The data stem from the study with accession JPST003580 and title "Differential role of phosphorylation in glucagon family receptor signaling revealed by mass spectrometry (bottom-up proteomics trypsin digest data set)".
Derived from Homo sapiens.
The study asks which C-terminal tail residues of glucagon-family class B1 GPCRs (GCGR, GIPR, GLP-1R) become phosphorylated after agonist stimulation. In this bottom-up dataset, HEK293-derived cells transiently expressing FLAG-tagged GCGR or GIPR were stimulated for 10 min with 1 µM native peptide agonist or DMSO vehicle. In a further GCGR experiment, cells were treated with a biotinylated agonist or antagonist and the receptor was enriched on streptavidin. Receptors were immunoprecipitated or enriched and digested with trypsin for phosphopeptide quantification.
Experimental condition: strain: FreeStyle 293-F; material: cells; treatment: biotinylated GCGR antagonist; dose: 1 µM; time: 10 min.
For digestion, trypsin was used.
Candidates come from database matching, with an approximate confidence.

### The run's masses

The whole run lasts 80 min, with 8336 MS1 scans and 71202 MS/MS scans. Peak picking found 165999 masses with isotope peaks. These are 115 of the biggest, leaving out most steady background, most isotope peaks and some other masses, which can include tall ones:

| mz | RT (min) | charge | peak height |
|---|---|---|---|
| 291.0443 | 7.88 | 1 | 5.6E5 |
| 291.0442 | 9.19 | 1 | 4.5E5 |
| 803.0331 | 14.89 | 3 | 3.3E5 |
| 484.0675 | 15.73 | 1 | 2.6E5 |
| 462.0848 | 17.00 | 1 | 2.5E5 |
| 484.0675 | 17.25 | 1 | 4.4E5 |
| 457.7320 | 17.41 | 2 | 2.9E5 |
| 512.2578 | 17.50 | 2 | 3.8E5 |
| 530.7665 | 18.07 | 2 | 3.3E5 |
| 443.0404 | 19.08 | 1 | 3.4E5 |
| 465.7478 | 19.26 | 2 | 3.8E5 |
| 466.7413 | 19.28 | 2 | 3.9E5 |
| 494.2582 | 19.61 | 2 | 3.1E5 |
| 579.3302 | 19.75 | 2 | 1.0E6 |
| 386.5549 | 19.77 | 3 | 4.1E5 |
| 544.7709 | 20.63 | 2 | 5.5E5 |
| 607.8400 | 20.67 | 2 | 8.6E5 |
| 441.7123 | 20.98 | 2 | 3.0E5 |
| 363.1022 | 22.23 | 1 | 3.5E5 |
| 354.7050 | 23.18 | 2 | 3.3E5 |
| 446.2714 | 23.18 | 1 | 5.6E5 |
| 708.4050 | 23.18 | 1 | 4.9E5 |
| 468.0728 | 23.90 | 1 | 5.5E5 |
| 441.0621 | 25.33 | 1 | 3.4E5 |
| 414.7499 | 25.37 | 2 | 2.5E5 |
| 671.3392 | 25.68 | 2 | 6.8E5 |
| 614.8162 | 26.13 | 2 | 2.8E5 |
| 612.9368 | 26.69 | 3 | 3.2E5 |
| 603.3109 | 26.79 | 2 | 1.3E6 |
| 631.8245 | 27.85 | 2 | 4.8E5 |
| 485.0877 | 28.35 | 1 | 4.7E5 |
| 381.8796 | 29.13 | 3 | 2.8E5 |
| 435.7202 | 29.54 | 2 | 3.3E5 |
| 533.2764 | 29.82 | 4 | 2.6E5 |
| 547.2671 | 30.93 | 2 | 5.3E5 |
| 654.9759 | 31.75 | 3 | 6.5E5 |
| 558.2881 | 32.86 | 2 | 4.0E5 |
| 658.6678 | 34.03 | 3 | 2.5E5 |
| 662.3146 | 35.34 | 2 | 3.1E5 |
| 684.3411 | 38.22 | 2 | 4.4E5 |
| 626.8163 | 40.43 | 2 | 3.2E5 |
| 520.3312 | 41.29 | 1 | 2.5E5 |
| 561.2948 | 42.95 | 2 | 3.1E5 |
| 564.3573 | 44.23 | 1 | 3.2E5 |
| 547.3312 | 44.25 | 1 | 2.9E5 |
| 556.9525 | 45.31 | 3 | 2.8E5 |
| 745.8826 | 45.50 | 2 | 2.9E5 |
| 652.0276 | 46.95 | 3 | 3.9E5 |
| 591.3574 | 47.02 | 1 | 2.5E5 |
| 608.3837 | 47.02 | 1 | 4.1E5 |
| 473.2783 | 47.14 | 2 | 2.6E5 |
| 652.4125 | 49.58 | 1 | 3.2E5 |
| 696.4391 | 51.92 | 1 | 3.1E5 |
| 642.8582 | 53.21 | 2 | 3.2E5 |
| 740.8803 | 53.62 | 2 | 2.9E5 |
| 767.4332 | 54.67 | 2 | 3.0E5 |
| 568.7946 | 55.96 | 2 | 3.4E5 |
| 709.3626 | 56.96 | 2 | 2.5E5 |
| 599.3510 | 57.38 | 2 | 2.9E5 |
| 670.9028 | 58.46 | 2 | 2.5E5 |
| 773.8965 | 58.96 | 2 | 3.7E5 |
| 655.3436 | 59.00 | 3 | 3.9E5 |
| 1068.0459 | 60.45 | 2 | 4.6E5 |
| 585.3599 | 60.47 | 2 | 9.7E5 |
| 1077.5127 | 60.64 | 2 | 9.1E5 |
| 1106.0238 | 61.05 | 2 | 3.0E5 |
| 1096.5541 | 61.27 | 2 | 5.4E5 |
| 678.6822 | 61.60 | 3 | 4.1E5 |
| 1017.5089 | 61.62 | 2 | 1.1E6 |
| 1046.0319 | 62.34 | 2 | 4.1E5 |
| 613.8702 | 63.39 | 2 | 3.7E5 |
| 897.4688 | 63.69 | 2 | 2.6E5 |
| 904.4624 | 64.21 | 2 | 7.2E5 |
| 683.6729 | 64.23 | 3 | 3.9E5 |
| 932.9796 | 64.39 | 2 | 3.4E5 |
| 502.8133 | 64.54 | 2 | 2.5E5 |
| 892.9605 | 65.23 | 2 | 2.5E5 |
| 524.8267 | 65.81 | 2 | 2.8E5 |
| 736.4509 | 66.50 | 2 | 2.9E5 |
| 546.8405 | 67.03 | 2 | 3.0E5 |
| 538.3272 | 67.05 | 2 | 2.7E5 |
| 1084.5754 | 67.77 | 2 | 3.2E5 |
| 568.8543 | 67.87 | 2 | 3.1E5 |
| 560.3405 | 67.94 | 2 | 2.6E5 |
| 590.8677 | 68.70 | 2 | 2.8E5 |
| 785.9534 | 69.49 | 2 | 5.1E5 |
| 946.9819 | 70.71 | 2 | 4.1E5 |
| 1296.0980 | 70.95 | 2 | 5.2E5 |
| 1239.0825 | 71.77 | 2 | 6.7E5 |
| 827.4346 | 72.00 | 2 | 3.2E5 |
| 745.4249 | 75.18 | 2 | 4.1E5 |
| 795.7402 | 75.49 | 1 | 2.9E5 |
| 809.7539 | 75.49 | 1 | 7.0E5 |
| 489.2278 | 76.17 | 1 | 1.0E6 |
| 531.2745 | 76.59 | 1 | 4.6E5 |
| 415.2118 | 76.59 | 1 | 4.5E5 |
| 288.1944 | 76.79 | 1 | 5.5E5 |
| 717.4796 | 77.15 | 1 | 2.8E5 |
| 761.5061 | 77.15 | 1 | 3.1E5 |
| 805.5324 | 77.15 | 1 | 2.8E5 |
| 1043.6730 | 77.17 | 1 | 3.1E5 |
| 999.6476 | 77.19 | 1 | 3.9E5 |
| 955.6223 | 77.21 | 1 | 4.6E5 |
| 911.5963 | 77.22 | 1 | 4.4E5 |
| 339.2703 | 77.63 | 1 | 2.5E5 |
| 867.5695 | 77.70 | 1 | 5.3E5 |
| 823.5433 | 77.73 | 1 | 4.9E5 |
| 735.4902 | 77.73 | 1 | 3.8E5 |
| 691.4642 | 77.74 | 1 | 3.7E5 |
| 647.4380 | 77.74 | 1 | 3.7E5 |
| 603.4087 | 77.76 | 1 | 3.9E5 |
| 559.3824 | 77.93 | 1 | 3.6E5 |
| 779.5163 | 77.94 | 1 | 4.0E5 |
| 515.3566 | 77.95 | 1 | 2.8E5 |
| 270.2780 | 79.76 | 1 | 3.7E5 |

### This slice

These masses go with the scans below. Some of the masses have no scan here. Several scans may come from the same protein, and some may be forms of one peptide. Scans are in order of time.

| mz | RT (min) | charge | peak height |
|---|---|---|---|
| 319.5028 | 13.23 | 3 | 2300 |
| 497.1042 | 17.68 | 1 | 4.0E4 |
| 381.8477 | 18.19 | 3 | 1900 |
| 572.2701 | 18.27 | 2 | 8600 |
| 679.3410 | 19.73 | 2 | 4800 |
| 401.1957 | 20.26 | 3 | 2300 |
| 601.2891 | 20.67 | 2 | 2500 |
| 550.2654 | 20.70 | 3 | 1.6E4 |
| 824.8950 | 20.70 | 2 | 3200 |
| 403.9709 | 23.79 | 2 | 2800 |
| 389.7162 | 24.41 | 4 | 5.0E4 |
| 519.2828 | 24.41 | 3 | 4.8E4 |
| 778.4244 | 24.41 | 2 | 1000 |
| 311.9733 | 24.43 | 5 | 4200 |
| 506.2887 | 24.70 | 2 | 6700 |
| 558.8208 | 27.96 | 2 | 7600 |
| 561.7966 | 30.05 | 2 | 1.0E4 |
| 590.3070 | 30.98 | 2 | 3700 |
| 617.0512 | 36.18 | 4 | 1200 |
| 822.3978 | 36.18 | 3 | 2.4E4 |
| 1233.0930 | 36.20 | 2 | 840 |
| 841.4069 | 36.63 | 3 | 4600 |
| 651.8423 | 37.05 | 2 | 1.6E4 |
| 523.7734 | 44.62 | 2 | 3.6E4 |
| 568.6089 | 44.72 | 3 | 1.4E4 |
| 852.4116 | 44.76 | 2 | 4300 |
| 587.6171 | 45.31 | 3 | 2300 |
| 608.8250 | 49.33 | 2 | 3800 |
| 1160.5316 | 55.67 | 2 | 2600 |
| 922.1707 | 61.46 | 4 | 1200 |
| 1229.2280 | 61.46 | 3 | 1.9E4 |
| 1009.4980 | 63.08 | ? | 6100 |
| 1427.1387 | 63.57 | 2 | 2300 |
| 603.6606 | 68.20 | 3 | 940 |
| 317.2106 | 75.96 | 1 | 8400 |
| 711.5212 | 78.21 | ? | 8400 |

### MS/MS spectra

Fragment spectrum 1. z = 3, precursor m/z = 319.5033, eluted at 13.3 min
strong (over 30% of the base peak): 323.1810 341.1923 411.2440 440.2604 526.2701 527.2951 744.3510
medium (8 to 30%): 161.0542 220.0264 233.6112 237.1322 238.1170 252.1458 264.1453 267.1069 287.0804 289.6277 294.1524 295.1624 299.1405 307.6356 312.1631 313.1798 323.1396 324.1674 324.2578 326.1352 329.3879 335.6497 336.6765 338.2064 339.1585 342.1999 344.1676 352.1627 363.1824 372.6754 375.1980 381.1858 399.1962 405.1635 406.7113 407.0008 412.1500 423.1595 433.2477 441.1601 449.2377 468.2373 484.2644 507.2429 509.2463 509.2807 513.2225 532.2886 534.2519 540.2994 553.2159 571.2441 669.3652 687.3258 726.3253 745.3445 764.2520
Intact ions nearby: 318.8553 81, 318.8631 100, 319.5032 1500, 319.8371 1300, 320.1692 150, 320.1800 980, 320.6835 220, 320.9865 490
Ion assignments: 264.1453 (y4²⁺), 323.1810 (y2-H2O), 324.1674 (y2-NH3), 335.6497 (y5-NH3²⁺), 341.1923 (y2), 344.1676 (y5²⁺), 372.6754 (y6²⁺), 381.1858 (SVH[+57.0215] internal), 440.2604 (y3), 509.2807 (y4-H2O), 527.2951 (y4), 687.3258 (y5), 726.3253 (y6-H2O), 744.3510 (y6)
Top hit: IVGC[+57.0215]SVH[+57.0215]K
Reliability: medium
Other candidates: -
From: Heterogeneous nuclear ribonucleoproteins C1/C2 (HNRNPC, P07910) (or a close relative), if the peptide is right

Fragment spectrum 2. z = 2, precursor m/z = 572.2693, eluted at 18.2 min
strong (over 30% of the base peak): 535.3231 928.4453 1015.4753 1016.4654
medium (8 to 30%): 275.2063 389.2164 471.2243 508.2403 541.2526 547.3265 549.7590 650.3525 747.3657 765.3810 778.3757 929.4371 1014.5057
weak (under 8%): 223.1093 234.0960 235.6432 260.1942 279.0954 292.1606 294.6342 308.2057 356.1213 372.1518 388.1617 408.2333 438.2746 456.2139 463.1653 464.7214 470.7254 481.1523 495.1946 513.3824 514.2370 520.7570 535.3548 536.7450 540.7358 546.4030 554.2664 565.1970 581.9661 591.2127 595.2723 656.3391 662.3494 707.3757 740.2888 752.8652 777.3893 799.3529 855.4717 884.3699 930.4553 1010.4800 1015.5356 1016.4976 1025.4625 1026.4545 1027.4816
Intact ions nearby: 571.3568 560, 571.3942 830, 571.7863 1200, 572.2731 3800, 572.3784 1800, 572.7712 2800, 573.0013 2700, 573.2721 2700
Ion assignments: 275.2063 (y2), 389.2164 (PYK internal), 438.2746 (y3), 456.2139 (y7-NH3²⁺), 464.7214 (y7²⁺), 508.2403 (y8²⁺), 535.3231 (y4), 591.2127 (b5-H2O), 650.3525 (y5), 747.3657 (y6-H2O), 765.3810 (y6), 928.4453 (y7), 1015.4753 (y8)
Top hit: [+57.0215]-ASYDDPYKK
Reliability: fairly high
Other candidates: -
From: RNA-binding protein 14 (RBM14, Q96PK6)

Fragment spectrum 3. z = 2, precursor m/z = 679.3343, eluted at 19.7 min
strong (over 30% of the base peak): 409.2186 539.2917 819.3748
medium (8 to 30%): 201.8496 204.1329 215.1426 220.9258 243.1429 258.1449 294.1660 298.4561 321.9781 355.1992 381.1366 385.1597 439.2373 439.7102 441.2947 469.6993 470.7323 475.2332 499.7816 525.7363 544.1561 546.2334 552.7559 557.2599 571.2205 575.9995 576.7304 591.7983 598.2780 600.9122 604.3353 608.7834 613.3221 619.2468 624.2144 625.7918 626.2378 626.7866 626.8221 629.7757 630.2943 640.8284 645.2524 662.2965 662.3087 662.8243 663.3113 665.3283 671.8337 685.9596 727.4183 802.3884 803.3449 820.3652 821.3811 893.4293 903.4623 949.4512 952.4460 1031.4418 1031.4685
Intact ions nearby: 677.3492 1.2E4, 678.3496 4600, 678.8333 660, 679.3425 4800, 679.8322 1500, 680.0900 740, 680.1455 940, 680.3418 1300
Ion assignments: none made
Top hit: no peptide assigned

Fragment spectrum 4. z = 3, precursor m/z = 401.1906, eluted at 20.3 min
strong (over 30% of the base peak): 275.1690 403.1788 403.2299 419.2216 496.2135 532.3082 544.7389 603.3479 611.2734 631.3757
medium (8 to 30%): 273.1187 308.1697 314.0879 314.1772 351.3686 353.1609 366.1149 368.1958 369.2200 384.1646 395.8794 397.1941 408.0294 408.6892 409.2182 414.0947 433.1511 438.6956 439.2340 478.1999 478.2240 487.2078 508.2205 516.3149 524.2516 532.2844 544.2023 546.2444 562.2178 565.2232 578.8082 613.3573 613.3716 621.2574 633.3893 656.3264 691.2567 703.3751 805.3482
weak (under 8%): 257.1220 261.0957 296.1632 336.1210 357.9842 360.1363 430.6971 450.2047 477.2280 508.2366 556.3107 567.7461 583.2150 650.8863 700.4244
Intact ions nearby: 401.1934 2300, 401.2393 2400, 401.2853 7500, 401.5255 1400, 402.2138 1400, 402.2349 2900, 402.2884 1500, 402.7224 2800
Ion assignments: 403.1788 (y6²⁺), 409.2182 (y3), 438.6956 (y7²⁺), 478.1999 (PDAH[+57.0215] internal), 487.2078 (y8-H2O²⁺), 496.2135 (y8²⁺), 524.2516 (y4), 544.7389 (y9²⁺), 611.2734 (y5), 805.3482 (y6)
Top hit: LPDAH[+57.0215]SDYAR
Reliability: fairly high
Other candidates: -
From: RNA-binding protein 14 (RBM14, Q96PK6)

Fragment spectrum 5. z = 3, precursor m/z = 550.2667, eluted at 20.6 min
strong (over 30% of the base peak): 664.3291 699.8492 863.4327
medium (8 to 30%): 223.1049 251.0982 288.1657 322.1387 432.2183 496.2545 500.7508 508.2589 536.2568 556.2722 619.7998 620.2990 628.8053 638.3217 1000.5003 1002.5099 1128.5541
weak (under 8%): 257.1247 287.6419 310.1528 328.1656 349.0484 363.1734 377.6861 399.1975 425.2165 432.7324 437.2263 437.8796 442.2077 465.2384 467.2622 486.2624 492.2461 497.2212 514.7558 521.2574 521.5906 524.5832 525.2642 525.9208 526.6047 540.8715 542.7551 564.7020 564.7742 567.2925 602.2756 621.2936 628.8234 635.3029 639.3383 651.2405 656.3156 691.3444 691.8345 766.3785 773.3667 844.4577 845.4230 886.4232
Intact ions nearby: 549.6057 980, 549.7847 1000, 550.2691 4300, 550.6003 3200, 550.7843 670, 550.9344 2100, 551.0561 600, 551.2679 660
Ion assignments: 223.1049 (a2), 251.0982 (b2), 257.1247 (QQ internal), 322.1387 (b3), 399.1975 (AAQQ internal), 425.2165 (y3), 432.2183 (y8²⁺), 442.2077 (b8²⁺), 492.2461 (y9-NH3²⁺), 496.2545 (y4), 497.2212 (b9-H2O²⁺), 500.7508 (y9²⁺), 521.2574 (y14³⁺), 556.2722 (y10-NH3²⁺), 564.7742 (y10²⁺), 567.2925 (y5), 619.7998 (y11-H2O²⁺), 620.2990 (y11-NH3²⁺), 621.2936 (y6-NH3), 628.8053 (y11²⁺), 638.3217 (y6), 656.3156 (b13²⁺), 664.3291 (y12²⁺), 691.3444 (y13-NH3²⁺), 699.8492 (y13²⁺), 766.3785 (y7), 845.4230 (y8-H2O), 863.4327 (y8), 1000.5003 (y9), 1128.5541 (y10)
Top hit: SYAAQQHPQAAASYR
Reliability: high
Other candidates: -
From: RNA-binding protein 14 (RBM14, Q96PK6)

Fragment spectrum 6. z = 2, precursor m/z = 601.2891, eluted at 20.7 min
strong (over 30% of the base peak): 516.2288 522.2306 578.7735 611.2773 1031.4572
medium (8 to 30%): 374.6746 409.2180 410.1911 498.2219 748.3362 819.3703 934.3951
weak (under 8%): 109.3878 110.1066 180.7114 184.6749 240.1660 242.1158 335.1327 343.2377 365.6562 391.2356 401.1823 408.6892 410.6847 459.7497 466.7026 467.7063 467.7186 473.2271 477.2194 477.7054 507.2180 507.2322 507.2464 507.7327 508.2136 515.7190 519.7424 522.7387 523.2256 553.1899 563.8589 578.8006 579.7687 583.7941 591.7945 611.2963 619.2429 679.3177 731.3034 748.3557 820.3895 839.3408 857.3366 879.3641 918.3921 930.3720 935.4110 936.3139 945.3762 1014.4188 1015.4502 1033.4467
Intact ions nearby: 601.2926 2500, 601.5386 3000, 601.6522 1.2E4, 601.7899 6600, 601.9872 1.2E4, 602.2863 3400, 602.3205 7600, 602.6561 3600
Ion assignments: 240.1660 (a2), 374.6746 (y6²⁺), 401.1823 (y7-H2O²⁺), 409.2180 (y3), 410.1911 (y7²⁺), 467.7063 (y8²⁺), 507.2180 (y4-NH3), 507.2322 (y9-H2O²⁺), 507.7327 (y9-H2O²⁺ 13C), 508.2136 (PDAHS internal), 516.2288 (y9²⁺), 611.2773 (y5), 731.3034 (y6-NH3), 748.3362 (y6), 819.3703 (y7), 934.3951 (y8), 1014.4188 (y9-NH3), 1031.4572 (y9)
Top hit: [+57.0215]-LPDAHSDYAR
Reliability: fairly high
Other candidates: -
From: RNA-binding protein 14 (RBM14, Q96PK6)

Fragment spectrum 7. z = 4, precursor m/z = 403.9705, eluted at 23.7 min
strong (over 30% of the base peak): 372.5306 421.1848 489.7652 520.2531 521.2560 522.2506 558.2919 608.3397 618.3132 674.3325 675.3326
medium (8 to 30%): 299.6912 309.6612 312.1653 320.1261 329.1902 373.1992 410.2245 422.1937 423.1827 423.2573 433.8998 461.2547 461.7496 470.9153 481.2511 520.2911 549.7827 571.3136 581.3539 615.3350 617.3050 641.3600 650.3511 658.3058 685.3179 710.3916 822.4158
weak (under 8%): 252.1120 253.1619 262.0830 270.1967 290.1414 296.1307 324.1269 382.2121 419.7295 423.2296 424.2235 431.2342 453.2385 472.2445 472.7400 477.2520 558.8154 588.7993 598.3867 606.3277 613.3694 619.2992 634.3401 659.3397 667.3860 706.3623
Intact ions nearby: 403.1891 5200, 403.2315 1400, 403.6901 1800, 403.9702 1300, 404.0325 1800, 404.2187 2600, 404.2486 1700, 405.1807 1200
Ion assignments: 299.6912 (y5²⁺), 312.1653 (y3-NH3), 329.1902 (y3), 372.5306 (y9³⁺), 410.2245 (y10³⁺), 433.8998 (y11³⁺), 461.2547 (y7²⁺), 481.2511 (y8-NH3²⁺), 489.7652 (y8²⁺), 549.7827 (y9-NH3²⁺), 558.2919 (y9²⁺), 581.3539 (y5-NH3), 606.3277 (y10-NH3²⁺), 650.3511 (y11²⁺), 706.3623 (y12-NH3²⁺), 710.3916 (y6-NH3)
Top hit: AIEALHGH[+57.0215]ELRPGR
Reliability: medium
Other candidates: AIEALH[+57.0215]GHELRPGR - very low
The fragments leave the site open.
From: RNA-binding protein 14 (RBM14, Q96PK6), if the peptide is right

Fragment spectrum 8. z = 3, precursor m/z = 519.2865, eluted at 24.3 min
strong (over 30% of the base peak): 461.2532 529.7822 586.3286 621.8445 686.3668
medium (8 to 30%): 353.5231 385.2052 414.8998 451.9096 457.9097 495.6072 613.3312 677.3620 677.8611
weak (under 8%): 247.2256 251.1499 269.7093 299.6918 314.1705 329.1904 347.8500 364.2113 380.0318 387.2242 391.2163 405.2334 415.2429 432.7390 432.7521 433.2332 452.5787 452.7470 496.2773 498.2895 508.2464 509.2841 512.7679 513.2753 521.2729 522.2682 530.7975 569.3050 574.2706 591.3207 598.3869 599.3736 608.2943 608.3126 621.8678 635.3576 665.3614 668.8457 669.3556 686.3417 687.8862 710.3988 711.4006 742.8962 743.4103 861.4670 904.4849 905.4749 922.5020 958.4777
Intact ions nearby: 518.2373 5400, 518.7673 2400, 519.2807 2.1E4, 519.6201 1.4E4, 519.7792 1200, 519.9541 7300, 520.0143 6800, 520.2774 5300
Ion assignments: 251.1499 (LH internal), 299.6918 (y5²⁺), 314.1705 (b3), 329.1904 (y3), 364.2113 (y6²⁺), 385.2052 (b4), 414.8998 (y11³⁺), 432.7390 (y7²⁺), 452.7470 (y8-NH3²⁺), 457.9097 (y12³⁺), 461.2532 (y8²⁺), 495.6072 (y13³⁺), 498.2895 (b5), 513.2753 (precursor-H2O³⁺), 521.2729 (y9-NH3²⁺), 529.7822 (y9²⁺), 586.3286 (y10²⁺), 598.3869 (y5), 613.3312 (y11-NH3²⁺), 621.8445 (y11²⁺), 635.3576 (b6), 677.3620 (y12-H2O²⁺), 677.8611 (y12-NH3²⁺), 686.3668 (y12²⁺), 710.3988 (y6-NH3), 742.8962 (y13²⁺), 904.4849 (y8-NH3), 958.4777 (b9)
Top hit: AIEALHGHELRPGR
Reliability: high
Other candidates: -
From: RNA-binding protein 14 (RBM14, Q96PK6)

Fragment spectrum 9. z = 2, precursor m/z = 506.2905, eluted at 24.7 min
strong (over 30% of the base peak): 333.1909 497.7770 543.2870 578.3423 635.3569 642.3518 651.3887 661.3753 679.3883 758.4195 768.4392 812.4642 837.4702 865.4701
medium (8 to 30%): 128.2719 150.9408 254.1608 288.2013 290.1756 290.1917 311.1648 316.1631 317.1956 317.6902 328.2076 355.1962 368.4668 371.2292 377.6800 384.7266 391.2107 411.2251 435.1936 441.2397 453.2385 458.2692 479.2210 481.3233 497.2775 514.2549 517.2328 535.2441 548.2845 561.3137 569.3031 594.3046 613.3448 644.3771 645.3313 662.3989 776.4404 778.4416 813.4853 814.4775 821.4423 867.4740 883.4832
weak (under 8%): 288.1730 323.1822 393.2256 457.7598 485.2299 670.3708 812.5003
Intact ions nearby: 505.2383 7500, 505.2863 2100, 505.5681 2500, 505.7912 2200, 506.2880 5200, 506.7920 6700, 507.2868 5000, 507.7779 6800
Ion assignments: 254.1608 (b2), 316.1631 (y2-NH3), 333.1909 (y2), 457.7598 (y7²⁺), 497.2775 (precursor-H2O²⁺), 497.7770 (precursor-NH3²⁺), 548.2845 (y4), 561.3137 (b5-NH3), 578.3423 (b5), 661.3753 (y5), 679.3883 (b6), 758.4195 (y6), 837.4702 (a7), 865.4701 (b7)
Top hit: PRPLNTWK
Reliability: high
Other candidates: -
From: RNA-binding protein 14 (RBM14, Q96PK6)

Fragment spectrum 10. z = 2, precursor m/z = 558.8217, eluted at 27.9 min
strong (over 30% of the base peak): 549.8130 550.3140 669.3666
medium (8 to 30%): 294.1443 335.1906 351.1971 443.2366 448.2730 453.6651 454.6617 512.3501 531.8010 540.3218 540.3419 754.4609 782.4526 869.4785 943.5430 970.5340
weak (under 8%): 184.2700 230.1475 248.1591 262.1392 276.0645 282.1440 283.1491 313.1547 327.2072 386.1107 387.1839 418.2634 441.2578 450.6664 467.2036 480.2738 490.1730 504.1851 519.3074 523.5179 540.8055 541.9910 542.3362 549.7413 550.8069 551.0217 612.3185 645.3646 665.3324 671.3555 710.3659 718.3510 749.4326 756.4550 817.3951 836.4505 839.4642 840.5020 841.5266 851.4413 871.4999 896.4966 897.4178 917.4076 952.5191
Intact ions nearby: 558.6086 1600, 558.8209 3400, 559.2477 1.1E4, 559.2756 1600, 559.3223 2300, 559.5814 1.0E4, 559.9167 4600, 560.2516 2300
Ion assignments: 230.1475 (y2-H2O), 248.1591 (y2), 327.2072 (b2), 335.1906 (y3), 441.2578 (b3), 448.2730 (y4), 540.3218 (b4), 549.8130 (precursor-H2O²⁺), 550.3140 (precursor-NH3²⁺), 669.3666 (b5), 782.4526 (b6), 869.4785 (b7), 952.5191 (b8-H2O), 970.5340 (b8)
Top hit: [+57.0215]-RINVELSTK
Reliability: low
Other candidates: -
From: RNA-binding protein 14 (RBM14, Q96PK6), if the peptide is right

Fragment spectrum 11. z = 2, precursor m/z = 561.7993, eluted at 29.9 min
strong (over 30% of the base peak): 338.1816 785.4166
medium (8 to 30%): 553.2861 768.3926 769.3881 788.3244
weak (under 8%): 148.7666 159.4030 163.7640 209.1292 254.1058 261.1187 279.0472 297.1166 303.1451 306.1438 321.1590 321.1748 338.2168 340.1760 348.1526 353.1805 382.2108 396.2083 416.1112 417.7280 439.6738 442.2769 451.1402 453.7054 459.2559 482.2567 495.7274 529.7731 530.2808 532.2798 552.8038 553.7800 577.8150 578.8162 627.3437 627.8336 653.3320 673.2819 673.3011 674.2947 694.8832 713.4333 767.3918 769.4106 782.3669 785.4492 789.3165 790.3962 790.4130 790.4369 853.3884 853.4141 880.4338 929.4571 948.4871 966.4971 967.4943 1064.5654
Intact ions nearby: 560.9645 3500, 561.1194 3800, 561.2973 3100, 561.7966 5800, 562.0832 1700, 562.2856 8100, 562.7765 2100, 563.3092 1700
Ion assignments: 321.1590 (y2-NH3), 338.1816 (y2), 552.8038 (precursor-H2O²⁺), 553.2861 (precursor-NH3²⁺), 653.3320 (y5), 768.3926 (b7-NH3), 782.3669 (y6), 785.4166 (b7), 853.4141 (y7), 948.4871 (b8), 966.4971 (y8), 967.4943 (y8 13C)
Top hit: RLAELSDYR
Reliability: high
Other candidates: -
From: RNA-binding protein 14 (RBM14, Q96PK6)

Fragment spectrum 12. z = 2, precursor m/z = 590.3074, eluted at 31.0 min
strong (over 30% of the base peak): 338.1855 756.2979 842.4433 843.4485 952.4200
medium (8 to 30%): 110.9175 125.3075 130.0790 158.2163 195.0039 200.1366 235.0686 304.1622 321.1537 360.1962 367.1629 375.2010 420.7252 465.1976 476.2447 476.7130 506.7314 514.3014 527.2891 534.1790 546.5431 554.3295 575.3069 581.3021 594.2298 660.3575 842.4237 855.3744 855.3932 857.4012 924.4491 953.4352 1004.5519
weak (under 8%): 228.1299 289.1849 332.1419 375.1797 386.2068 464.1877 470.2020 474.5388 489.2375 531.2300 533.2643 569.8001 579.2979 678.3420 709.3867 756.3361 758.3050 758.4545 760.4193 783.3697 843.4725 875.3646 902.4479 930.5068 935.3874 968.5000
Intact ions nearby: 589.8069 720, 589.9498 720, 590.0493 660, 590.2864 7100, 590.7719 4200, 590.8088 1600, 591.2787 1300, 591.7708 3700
Ion assignments: none made
Top hit: no reliable match

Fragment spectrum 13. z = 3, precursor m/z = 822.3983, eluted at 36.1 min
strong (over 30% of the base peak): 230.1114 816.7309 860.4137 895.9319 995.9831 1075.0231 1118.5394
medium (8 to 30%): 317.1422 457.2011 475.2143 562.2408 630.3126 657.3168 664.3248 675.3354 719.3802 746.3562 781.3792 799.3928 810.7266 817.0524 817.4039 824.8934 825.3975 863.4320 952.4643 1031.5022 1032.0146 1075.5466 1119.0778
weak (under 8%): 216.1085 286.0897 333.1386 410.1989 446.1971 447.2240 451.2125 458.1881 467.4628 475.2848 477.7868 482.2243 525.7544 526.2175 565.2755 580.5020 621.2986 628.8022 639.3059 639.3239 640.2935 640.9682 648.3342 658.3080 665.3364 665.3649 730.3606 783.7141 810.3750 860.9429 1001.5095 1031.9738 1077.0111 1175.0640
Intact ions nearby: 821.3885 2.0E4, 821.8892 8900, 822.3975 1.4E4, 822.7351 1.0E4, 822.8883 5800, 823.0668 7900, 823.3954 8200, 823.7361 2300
Relative to scan 5, the neutral mass is about 816.39 Da heavier. Recurring here: scan 5's y8, y11²⁺ and y12²⁺.
Ion assignments: 230.1114 (b2), 317.1422 (b3), 333.1386 (SSAS internal), 457.2011 (b5-H2O), 458.1881 (b5-NH3), 475.2143 (b5), 562.2408 (b6), 621.2986 (y6-NH3), 628.8022 (y11²⁺), 657.3168 (b7-H2O), 658.3080 (b7-NH3), 664.3248 (y12²⁺), 675.3354 (b7), 746.3562 (b8), 781.3792 (y14²⁺), 799.3928 (b9-H2O), 816.7309 (precursor-NH3³⁺), 817.4039 (b9), 824.8934 (y15²⁺), 825.3975 (y15²⁺ 13C), 860.4137 (y16²⁺), 863.4320 (y8), 895.9319 (y17²⁺), 952.4643 (y18²⁺), 995.9831 (y19²⁺), 1031.5022 (y20²⁺), 1075.0231 (y21²⁺), 1118.5394 (y22²⁺)
Top hit: TQSSASLAASYAAQQHPQAAASYR
Reliability: high
Other candidates: -
From: RNA-binding protein 14 (RBM14, Q96PK6)

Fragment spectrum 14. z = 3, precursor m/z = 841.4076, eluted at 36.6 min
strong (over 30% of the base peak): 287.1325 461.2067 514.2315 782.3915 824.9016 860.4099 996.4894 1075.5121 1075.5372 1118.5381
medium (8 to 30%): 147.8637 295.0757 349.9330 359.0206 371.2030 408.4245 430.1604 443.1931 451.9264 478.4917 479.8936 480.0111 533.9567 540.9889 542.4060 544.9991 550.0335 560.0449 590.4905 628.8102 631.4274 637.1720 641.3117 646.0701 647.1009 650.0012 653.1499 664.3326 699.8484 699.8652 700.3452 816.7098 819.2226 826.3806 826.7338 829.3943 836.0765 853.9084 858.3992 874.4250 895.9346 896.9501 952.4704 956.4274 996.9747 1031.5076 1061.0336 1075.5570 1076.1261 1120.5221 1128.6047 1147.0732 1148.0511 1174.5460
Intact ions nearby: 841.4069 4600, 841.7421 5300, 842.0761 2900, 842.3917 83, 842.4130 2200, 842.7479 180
Ion assignments: 287.1325 (b2), 443.1931 (b4-H2O), 461.2067 (b4), 514.2315 (b5-H2O), 628.8102 (y11²⁺), 664.3326 (y12²⁺), 699.8484 (y13²⁺), 700.3452 (y13²⁺ 13C), 824.9016 (y15²⁺), 860.4099 (y16²⁺), 874.4250 (b9), 895.9346 (y17²⁺), 952.4704 (y18²⁺), 1031.5076 (y20²⁺), 1118.5381 (y22²⁺), 1174.5460 (b23²⁺)
Top hit: [+57.0215]-TQSSASLAASYAAQQHPQAAASYR
Reliability: very low
Other candidates: -
From: RNA-binding protein 14 (RBM14, Q96PK6), if the peptide is right

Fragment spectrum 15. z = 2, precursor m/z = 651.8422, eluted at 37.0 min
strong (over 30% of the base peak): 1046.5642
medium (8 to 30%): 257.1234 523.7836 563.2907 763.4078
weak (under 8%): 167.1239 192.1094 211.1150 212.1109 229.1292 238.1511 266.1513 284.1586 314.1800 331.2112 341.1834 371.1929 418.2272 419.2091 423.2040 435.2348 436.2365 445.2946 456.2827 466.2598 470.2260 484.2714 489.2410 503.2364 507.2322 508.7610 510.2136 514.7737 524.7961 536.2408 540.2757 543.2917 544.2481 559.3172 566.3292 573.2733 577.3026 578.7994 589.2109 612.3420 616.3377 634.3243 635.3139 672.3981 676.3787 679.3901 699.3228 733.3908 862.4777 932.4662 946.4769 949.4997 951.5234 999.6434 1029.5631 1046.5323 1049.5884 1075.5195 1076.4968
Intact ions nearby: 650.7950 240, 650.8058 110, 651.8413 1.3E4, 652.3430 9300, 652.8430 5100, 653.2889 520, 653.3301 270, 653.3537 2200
Ion assignments: 229.1292 (a2), 257.1234 (b2), 266.1513 (PSV-H2O internal), 284.1586 (PSV internal), 371.1929 (PSVS internal), 423.2040 (b4-H2O), 435.2348 (y3), 489.2410 (y4-NH3), 514.7737 (y10-H2O²⁺), 523.7836 (y10²⁺), 540.2757 (b5), 563.2907 (y5), 578.7994 (y11-H2O²⁺), 676.3787 (y6), 763.4078 (y7), 862.4777 (y8), 949.4997 (y9), 1046.5642 (y10)
Top hit: [+57.0215]-AQPSVSLGAPYR
Reliability: medium
Other candidates: -
From: RNA-binding protein 14 (RBM14, Q96PK6), if the peptide is right

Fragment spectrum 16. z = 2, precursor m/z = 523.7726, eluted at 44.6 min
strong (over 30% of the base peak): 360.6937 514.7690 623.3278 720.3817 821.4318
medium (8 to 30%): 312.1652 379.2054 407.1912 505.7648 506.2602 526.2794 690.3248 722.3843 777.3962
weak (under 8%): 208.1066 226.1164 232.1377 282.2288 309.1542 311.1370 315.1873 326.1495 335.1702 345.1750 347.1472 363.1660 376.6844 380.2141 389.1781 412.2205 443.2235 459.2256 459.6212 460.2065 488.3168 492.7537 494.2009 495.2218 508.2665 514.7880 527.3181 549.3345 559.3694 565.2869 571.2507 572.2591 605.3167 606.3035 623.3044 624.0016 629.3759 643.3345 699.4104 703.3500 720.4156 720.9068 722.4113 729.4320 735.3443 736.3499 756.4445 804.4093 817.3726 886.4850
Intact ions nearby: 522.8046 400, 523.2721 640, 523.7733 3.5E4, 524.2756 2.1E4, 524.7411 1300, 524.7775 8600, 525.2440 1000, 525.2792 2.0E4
Ion assignments: 208.1066 (b2-H2O), 226.1164 (b2), 232.1377 (y2), 309.1542 (b3-H2O), 312.1652 (y5²⁺), 360.6937 (y6²⁺), 379.2054 (y3), 407.1912 (b4-NH3), 508.2665 (y4-H2O), 514.7690 (precursor-H2O²⁺), 526.2794 (y4), 606.3035 (y5-NH3), 623.3278 (y5), 703.3500 (y6-NH3), 720.3817 (y6), 804.4093 (y7-NH3), 821.4318 (y7)
Top hit: QPTPPFFGR
Reliability: high
Other candidates: -
From: RNA-binding protein 14 (RBM14, Q96PK6)

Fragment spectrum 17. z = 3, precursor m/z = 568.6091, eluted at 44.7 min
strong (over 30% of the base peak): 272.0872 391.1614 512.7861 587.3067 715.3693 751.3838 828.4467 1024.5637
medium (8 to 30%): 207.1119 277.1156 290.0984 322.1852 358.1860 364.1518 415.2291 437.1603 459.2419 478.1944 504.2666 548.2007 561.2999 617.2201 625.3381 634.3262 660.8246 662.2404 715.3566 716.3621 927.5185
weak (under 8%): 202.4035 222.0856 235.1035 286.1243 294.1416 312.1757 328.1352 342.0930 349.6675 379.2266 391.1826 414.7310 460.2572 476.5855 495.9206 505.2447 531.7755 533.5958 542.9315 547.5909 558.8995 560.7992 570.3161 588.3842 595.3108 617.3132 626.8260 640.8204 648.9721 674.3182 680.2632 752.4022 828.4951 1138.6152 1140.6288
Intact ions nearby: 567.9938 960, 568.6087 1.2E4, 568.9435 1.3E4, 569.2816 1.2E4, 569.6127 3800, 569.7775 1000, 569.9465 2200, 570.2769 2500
Ion assignments: 272.0872 (b3-H2O), 290.0984 (b3), 322.1852 (y2), 349.6675 (y5-NH3²⁺), 358.1860 (y5²⁺), 364.1518 (SFE internal), 391.1614 (FEN internal), 414.7310 (y6²⁺), 437.1603 (b4), 459.2419 (y3), 478.1944 (SFEN internal), 504.2666 (y8-NH3²⁺), 512.7861 (y8²⁺), 548.2007 (b5-H2O), 561.2999 (y9-NH3²⁺), 587.3067 (y4), 634.3262 (y10²⁺), 662.2404 (b6-H2O), 680.2632 (b6), 715.3693 (y5), 751.3838 (y12²⁺), 828.4467 (y6), 927.5185 (y7), 1024.5637 (y8), 1138.6152 (y9)
Top hit: SDSFENPVLQQHFR
Reliability: high
Other candidates: -
From: X-ray repair cross-complementing protein 6 (XRCC6, P12956)

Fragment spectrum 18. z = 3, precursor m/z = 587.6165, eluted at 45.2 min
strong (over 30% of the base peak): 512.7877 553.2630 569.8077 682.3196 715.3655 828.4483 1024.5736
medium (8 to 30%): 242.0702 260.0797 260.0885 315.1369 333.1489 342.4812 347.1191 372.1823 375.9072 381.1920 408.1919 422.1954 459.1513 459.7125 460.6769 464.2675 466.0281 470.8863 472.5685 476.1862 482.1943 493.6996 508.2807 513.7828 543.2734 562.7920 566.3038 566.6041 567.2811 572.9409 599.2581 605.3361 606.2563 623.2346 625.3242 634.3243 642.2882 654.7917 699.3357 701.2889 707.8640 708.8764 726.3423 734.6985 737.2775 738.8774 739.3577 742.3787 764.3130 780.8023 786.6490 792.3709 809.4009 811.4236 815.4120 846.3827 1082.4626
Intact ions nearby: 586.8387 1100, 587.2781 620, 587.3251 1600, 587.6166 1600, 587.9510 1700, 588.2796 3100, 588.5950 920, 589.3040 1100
Compared with scan 17, this peptide measures about 57.02 Da heavier. Shared peaks include scan 17's y5, y6, y8, y8²⁺ and y10²⁺. Moved by the same mass: that scan's b3 to 347.1191, b6 to 737.2775.
Ion assignments: 260.0885 (b2), 347.1191 (b3), 464.2675 (y7²⁺), 476.1862 (b4-H2O), 512.7877 (y8²⁺), 569.8077 (y9²⁺), 623.2346 (b5), 625.3242 (y10-H2O²⁺), 634.3243 (y10²⁺), 707.8640 (y11²⁺), 715.3655 (y5), 737.2775 (b6), 742.3787 (y12-H2O²⁺), 811.4236 (y6-NH3), 828.4483 (y6), 1024.5736 (y8)
Top hit: [+57.0215]-SDSFENPVLQQHFR
Reliability: medium
Other candidates: -
From: X-ray repair cross-complementing protein 6 (XRCC6, P12956), if the peptide is right

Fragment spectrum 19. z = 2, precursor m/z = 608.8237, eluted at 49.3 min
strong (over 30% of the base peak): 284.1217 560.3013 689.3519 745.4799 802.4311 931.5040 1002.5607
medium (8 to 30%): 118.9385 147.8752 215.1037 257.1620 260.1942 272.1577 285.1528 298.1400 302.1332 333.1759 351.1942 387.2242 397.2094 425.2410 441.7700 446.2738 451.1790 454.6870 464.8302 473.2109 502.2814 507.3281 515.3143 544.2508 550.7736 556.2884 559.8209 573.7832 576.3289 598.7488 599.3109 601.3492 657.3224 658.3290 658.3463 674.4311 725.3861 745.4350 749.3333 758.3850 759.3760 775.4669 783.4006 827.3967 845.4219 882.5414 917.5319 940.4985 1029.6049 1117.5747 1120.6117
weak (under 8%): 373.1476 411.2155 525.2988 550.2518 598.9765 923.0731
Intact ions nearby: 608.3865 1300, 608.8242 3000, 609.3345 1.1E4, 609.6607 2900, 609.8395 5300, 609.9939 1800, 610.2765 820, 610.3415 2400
Ion assignments: 215.1037 (b2), 284.1217 (b3-H2O), 302.1332 (b3), 333.1759 (y2), 397.2094 (b4-H2O), 550.7736 (y9-NH3²⁺), 560.3013 (y4), 689.3519 (y5), 802.4311 (y6), 1002.5607 (y8), 1117.5747 (y9)
Top hit: VDSLLENLE[+57.0215]K
Reliability: medium
Other candidates: -
From: Heterogeneous nuclear ribonucleoproteins C1/C2 (HNRNPC, P07910) (or a close relative), if the peptide is right

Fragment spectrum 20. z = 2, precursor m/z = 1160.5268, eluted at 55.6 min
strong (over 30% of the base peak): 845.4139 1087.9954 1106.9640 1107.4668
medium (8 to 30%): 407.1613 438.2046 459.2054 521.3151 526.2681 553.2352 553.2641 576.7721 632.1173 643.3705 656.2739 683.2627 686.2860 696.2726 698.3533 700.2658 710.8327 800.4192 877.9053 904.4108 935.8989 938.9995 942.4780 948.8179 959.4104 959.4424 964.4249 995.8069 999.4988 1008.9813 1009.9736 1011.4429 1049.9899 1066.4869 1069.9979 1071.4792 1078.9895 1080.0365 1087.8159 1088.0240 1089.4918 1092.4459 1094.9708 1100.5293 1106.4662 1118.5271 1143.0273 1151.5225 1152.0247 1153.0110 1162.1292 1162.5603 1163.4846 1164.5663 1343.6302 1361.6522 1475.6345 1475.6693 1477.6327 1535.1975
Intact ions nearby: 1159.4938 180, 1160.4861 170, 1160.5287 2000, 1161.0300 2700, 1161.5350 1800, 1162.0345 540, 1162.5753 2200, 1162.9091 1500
Ion assignments: 438.2046 (y3), 526.2681 (b6), 553.2352 (y4), 683.2627 (y5-NH3), 698.3533 (b8), 845.4139 (b9), 942.4780 (b10), 959.4104 (y8), 999.4988 (b11), 1078.9895 (b22-NH3²⁺), 1100.5293 (b12), 1106.4662 (y9), 1151.5225 (precursor-H2O²⁺), 1152.0247 (precursor-NH3²⁺), 1163.4846 (y10), 1343.6302 (b15-H2O), 1361.6522 (b15), 1475.6345 (y14)
Top hit: KPGAGDTAFPGTGGFSATFDYQQ
Reliability: high
Other candidates: -
From: RNA-binding protein 14 (RBM14, Q96PK6)

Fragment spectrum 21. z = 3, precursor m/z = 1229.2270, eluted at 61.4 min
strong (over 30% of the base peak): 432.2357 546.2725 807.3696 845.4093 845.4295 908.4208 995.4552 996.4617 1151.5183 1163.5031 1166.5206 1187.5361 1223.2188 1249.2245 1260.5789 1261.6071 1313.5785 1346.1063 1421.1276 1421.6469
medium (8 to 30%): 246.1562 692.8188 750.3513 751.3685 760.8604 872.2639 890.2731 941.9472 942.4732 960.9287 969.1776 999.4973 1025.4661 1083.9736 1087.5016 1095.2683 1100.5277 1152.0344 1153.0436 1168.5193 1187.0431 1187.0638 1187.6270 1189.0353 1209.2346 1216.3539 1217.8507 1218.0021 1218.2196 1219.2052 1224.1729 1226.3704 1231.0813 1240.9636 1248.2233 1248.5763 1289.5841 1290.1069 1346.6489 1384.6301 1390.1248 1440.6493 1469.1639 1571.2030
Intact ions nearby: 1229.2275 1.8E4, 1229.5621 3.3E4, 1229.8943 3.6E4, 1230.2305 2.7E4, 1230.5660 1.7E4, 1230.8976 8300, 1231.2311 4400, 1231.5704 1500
Relative to scan 20, the neutral mass is about 1365.62 Da heavier. Shared peaks include that scan's b9, b10, b11 and b12.
Ion assignments: 246.1562 (y2), 546.2725 (y5), 692.8188 (y14²⁺), 750.3513 (y7), 751.3685 (b17-H2O²⁺), 807.3696 (y8), 845.4093 (b9), 908.4208 (y9), 941.9472 (b20²⁺), 942.4732 (b10), 995.4552 (y10), 996.4617 (y10 13C), 999.4973 (b11), 1083.9736 (y20²⁺), 1087.5016 (b22²⁺), 1100.5277 (b12), 1151.5183 (b23²⁺), 1166.5206 (y12), 1187.0431 (b24²⁺), 1223.2188 (precursor-H2O³⁺), 1260.5789 (b25²⁺), 1313.5785 (y13), 1346.1063 (b27²⁺), 1384.6301 (y14), 1421.1276 (y28²⁺)
Top hit: KPGAGDTAFPGTGGFSATFDYQQAFGNSTGGFDGQAR
Reliability: fairly high
Other candidates: -
From: RNA-binding protein 14 (RBM14, Q96PK6)

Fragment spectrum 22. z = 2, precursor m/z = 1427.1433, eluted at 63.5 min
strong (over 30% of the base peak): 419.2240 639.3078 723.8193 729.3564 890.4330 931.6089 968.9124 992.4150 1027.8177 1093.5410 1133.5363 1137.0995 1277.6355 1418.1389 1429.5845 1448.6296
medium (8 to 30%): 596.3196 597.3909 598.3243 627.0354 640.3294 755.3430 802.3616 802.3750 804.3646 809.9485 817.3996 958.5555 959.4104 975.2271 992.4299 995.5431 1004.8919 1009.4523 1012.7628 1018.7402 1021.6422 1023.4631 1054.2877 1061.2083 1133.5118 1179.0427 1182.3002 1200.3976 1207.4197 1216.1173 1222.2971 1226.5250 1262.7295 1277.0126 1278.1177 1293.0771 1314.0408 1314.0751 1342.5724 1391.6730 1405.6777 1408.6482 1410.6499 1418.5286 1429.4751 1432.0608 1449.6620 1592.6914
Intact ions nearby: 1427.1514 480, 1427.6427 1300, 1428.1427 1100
Ion assignments: 419.2240 (y5), 596.3196 (b5-H2O), 639.3078 (y7), 729.3564 (b6), 802.3750 (y8), 1418.1389 (precursor-H2O²⁺), 1448.6296 (y14)
Top hit: [+57.0215]-IGWSLDSC[+57.0215]STQLGEEPFSYGYGGTGK
Reliability: very low
Other candidates: -
From: Heterogeneous nuclear ribonucleoprotein U-like protein 1 (HNRNPUL1, Q9BUJ2), if the peptide is right

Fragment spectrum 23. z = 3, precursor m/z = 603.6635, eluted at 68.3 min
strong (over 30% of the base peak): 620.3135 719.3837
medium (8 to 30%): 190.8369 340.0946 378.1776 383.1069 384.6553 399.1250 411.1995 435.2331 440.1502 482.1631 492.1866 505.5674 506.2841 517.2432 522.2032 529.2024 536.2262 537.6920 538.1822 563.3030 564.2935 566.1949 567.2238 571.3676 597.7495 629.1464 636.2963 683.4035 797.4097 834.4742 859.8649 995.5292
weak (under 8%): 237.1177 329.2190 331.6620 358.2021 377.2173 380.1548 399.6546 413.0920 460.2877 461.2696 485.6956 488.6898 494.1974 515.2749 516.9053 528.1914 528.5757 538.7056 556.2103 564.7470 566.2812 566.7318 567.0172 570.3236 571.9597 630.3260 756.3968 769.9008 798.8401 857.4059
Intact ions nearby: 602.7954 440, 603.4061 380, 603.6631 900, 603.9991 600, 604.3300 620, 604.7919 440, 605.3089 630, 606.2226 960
Ion assignments: 435.2331 (y3), 570.3236 (b6), 620.3135 (y5), 683.4035 (b7), 719.3837 (y6), 756.3968 (y13²⁺), 797.4097 (b8-NH3), 995.5292 (y8)
Top hit: AIIASNIMYIVGQYPR
Reliability: high
Other candidates: -
From: Exportin-1 (XPO1, O14980)

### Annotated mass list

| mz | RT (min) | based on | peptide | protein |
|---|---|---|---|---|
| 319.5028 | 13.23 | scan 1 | IVGC[+57.0215]SVH[+57.0215]K (uncertain) | HNRNPC (or a close relative), if the peptide is right |
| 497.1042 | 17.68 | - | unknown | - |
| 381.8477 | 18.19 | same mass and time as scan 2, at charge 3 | [+57.0215]-ASYDDPYKK | RBM14 |
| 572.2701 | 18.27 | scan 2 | [+57.0215]-ASYDDPYKK | RBM14 |
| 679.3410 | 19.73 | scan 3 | unknown | - |
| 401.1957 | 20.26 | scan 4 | LPDAH[+57.0215]SDYAR | RBM14 |
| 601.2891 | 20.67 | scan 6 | [+57.0215]-LPDAHSDYAR | RBM14 |
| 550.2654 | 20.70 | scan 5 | SYAAQQHPQAAASYR | RBM14 |
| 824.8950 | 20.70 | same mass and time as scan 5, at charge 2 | SYAAQQHPQAAASYR | RBM14 |
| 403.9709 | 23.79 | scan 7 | AIEALHGH[+57.0215]ELRPGR (uncertain) | RBM14, if the peptide is right |
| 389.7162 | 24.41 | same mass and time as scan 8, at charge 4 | AIEALHGHELRPGR | RBM14 |
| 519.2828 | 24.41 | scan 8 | AIEALHGHELRPGR | RBM14 |
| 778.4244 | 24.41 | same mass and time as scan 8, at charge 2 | AIEALHGHELRPGR | RBM14 |
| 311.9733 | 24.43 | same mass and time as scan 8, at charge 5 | AIEALHGHELRPGR | RBM14 |
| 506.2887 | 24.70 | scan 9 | PRPLNTWK | RBM14 |
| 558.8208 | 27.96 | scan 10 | [+57.0215]-RINVELSTK (uncertain) | RBM14, if the peptide is right |
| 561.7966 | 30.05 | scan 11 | RLAELSDYR | RBM14 |
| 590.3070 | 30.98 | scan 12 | unknown | - |
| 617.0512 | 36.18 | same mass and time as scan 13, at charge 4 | TQSSASLAASYAAQQHPQAAASYR | RBM14 |
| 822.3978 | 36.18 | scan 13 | TQSSASLAASYAAQQHPQAAASYR | RBM14 |
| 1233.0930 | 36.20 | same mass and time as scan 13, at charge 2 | TQSSASLAASYAAQQHPQAAASYR | RBM14 |
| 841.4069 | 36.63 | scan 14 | [+57.0215]-TQSSASLAASYAAQQHPQAAASYR (only a guess) | RBM14, if the peptide is right |
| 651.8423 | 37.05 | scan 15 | [+57.0215]-AQPSVSLGAPYR (uncertain) | RBM14, if the peptide is right |
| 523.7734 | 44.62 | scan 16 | QPTPPFFGR | RBM14 |
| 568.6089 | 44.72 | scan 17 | SDSFENPVLQQHFR | XRCC6 |
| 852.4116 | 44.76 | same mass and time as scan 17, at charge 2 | SDSFENPVLQQHFR | XRCC6 |
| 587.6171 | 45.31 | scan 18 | [+57.0215]-SDSFENPVLQQHFR (uncertain) | XRCC6, if the peptide is right |
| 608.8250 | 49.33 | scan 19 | VDSLLENLE[+57.0215]K (uncertain) | HNRNPC (or a close relative), if the peptide is right |
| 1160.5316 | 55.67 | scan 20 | KPGAGDTAFPGTGGFSATFDYQQ | RBM14 |
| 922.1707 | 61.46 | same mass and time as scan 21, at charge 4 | KPGAGDTAFPGTGGFSATFDYQQAFGNSTGGFDGQAR | RBM14 |
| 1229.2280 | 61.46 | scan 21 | KPGAGDTAFPGTGGFSATFDYQQAFGNSTGGFDGQAR | RBM14 |
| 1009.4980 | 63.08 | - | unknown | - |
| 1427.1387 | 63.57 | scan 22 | [+57.0215]-IGWSLDSC[+57.0215]STQLGEEPFSYGYGGTGK (only a guess) | HNRNPUL1, if the peptide is right |
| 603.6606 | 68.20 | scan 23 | AIIASNIMYIVGQYPR | XPO1 |
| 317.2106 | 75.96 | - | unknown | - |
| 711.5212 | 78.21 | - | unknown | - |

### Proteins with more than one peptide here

- Scans 2, 4, 5, 6, 8, 9, 11, 13, 16, 20 and 21: 10 peptides of RNA-binding protein 14 (RBM14, Q96PK6). These scans cover residues 51-64, 73-80, 167-212, 518-541, 586-594, 607-615 and 638-647 of its 669 residues. Scans 7, 10, 14 and 15 may belong here too.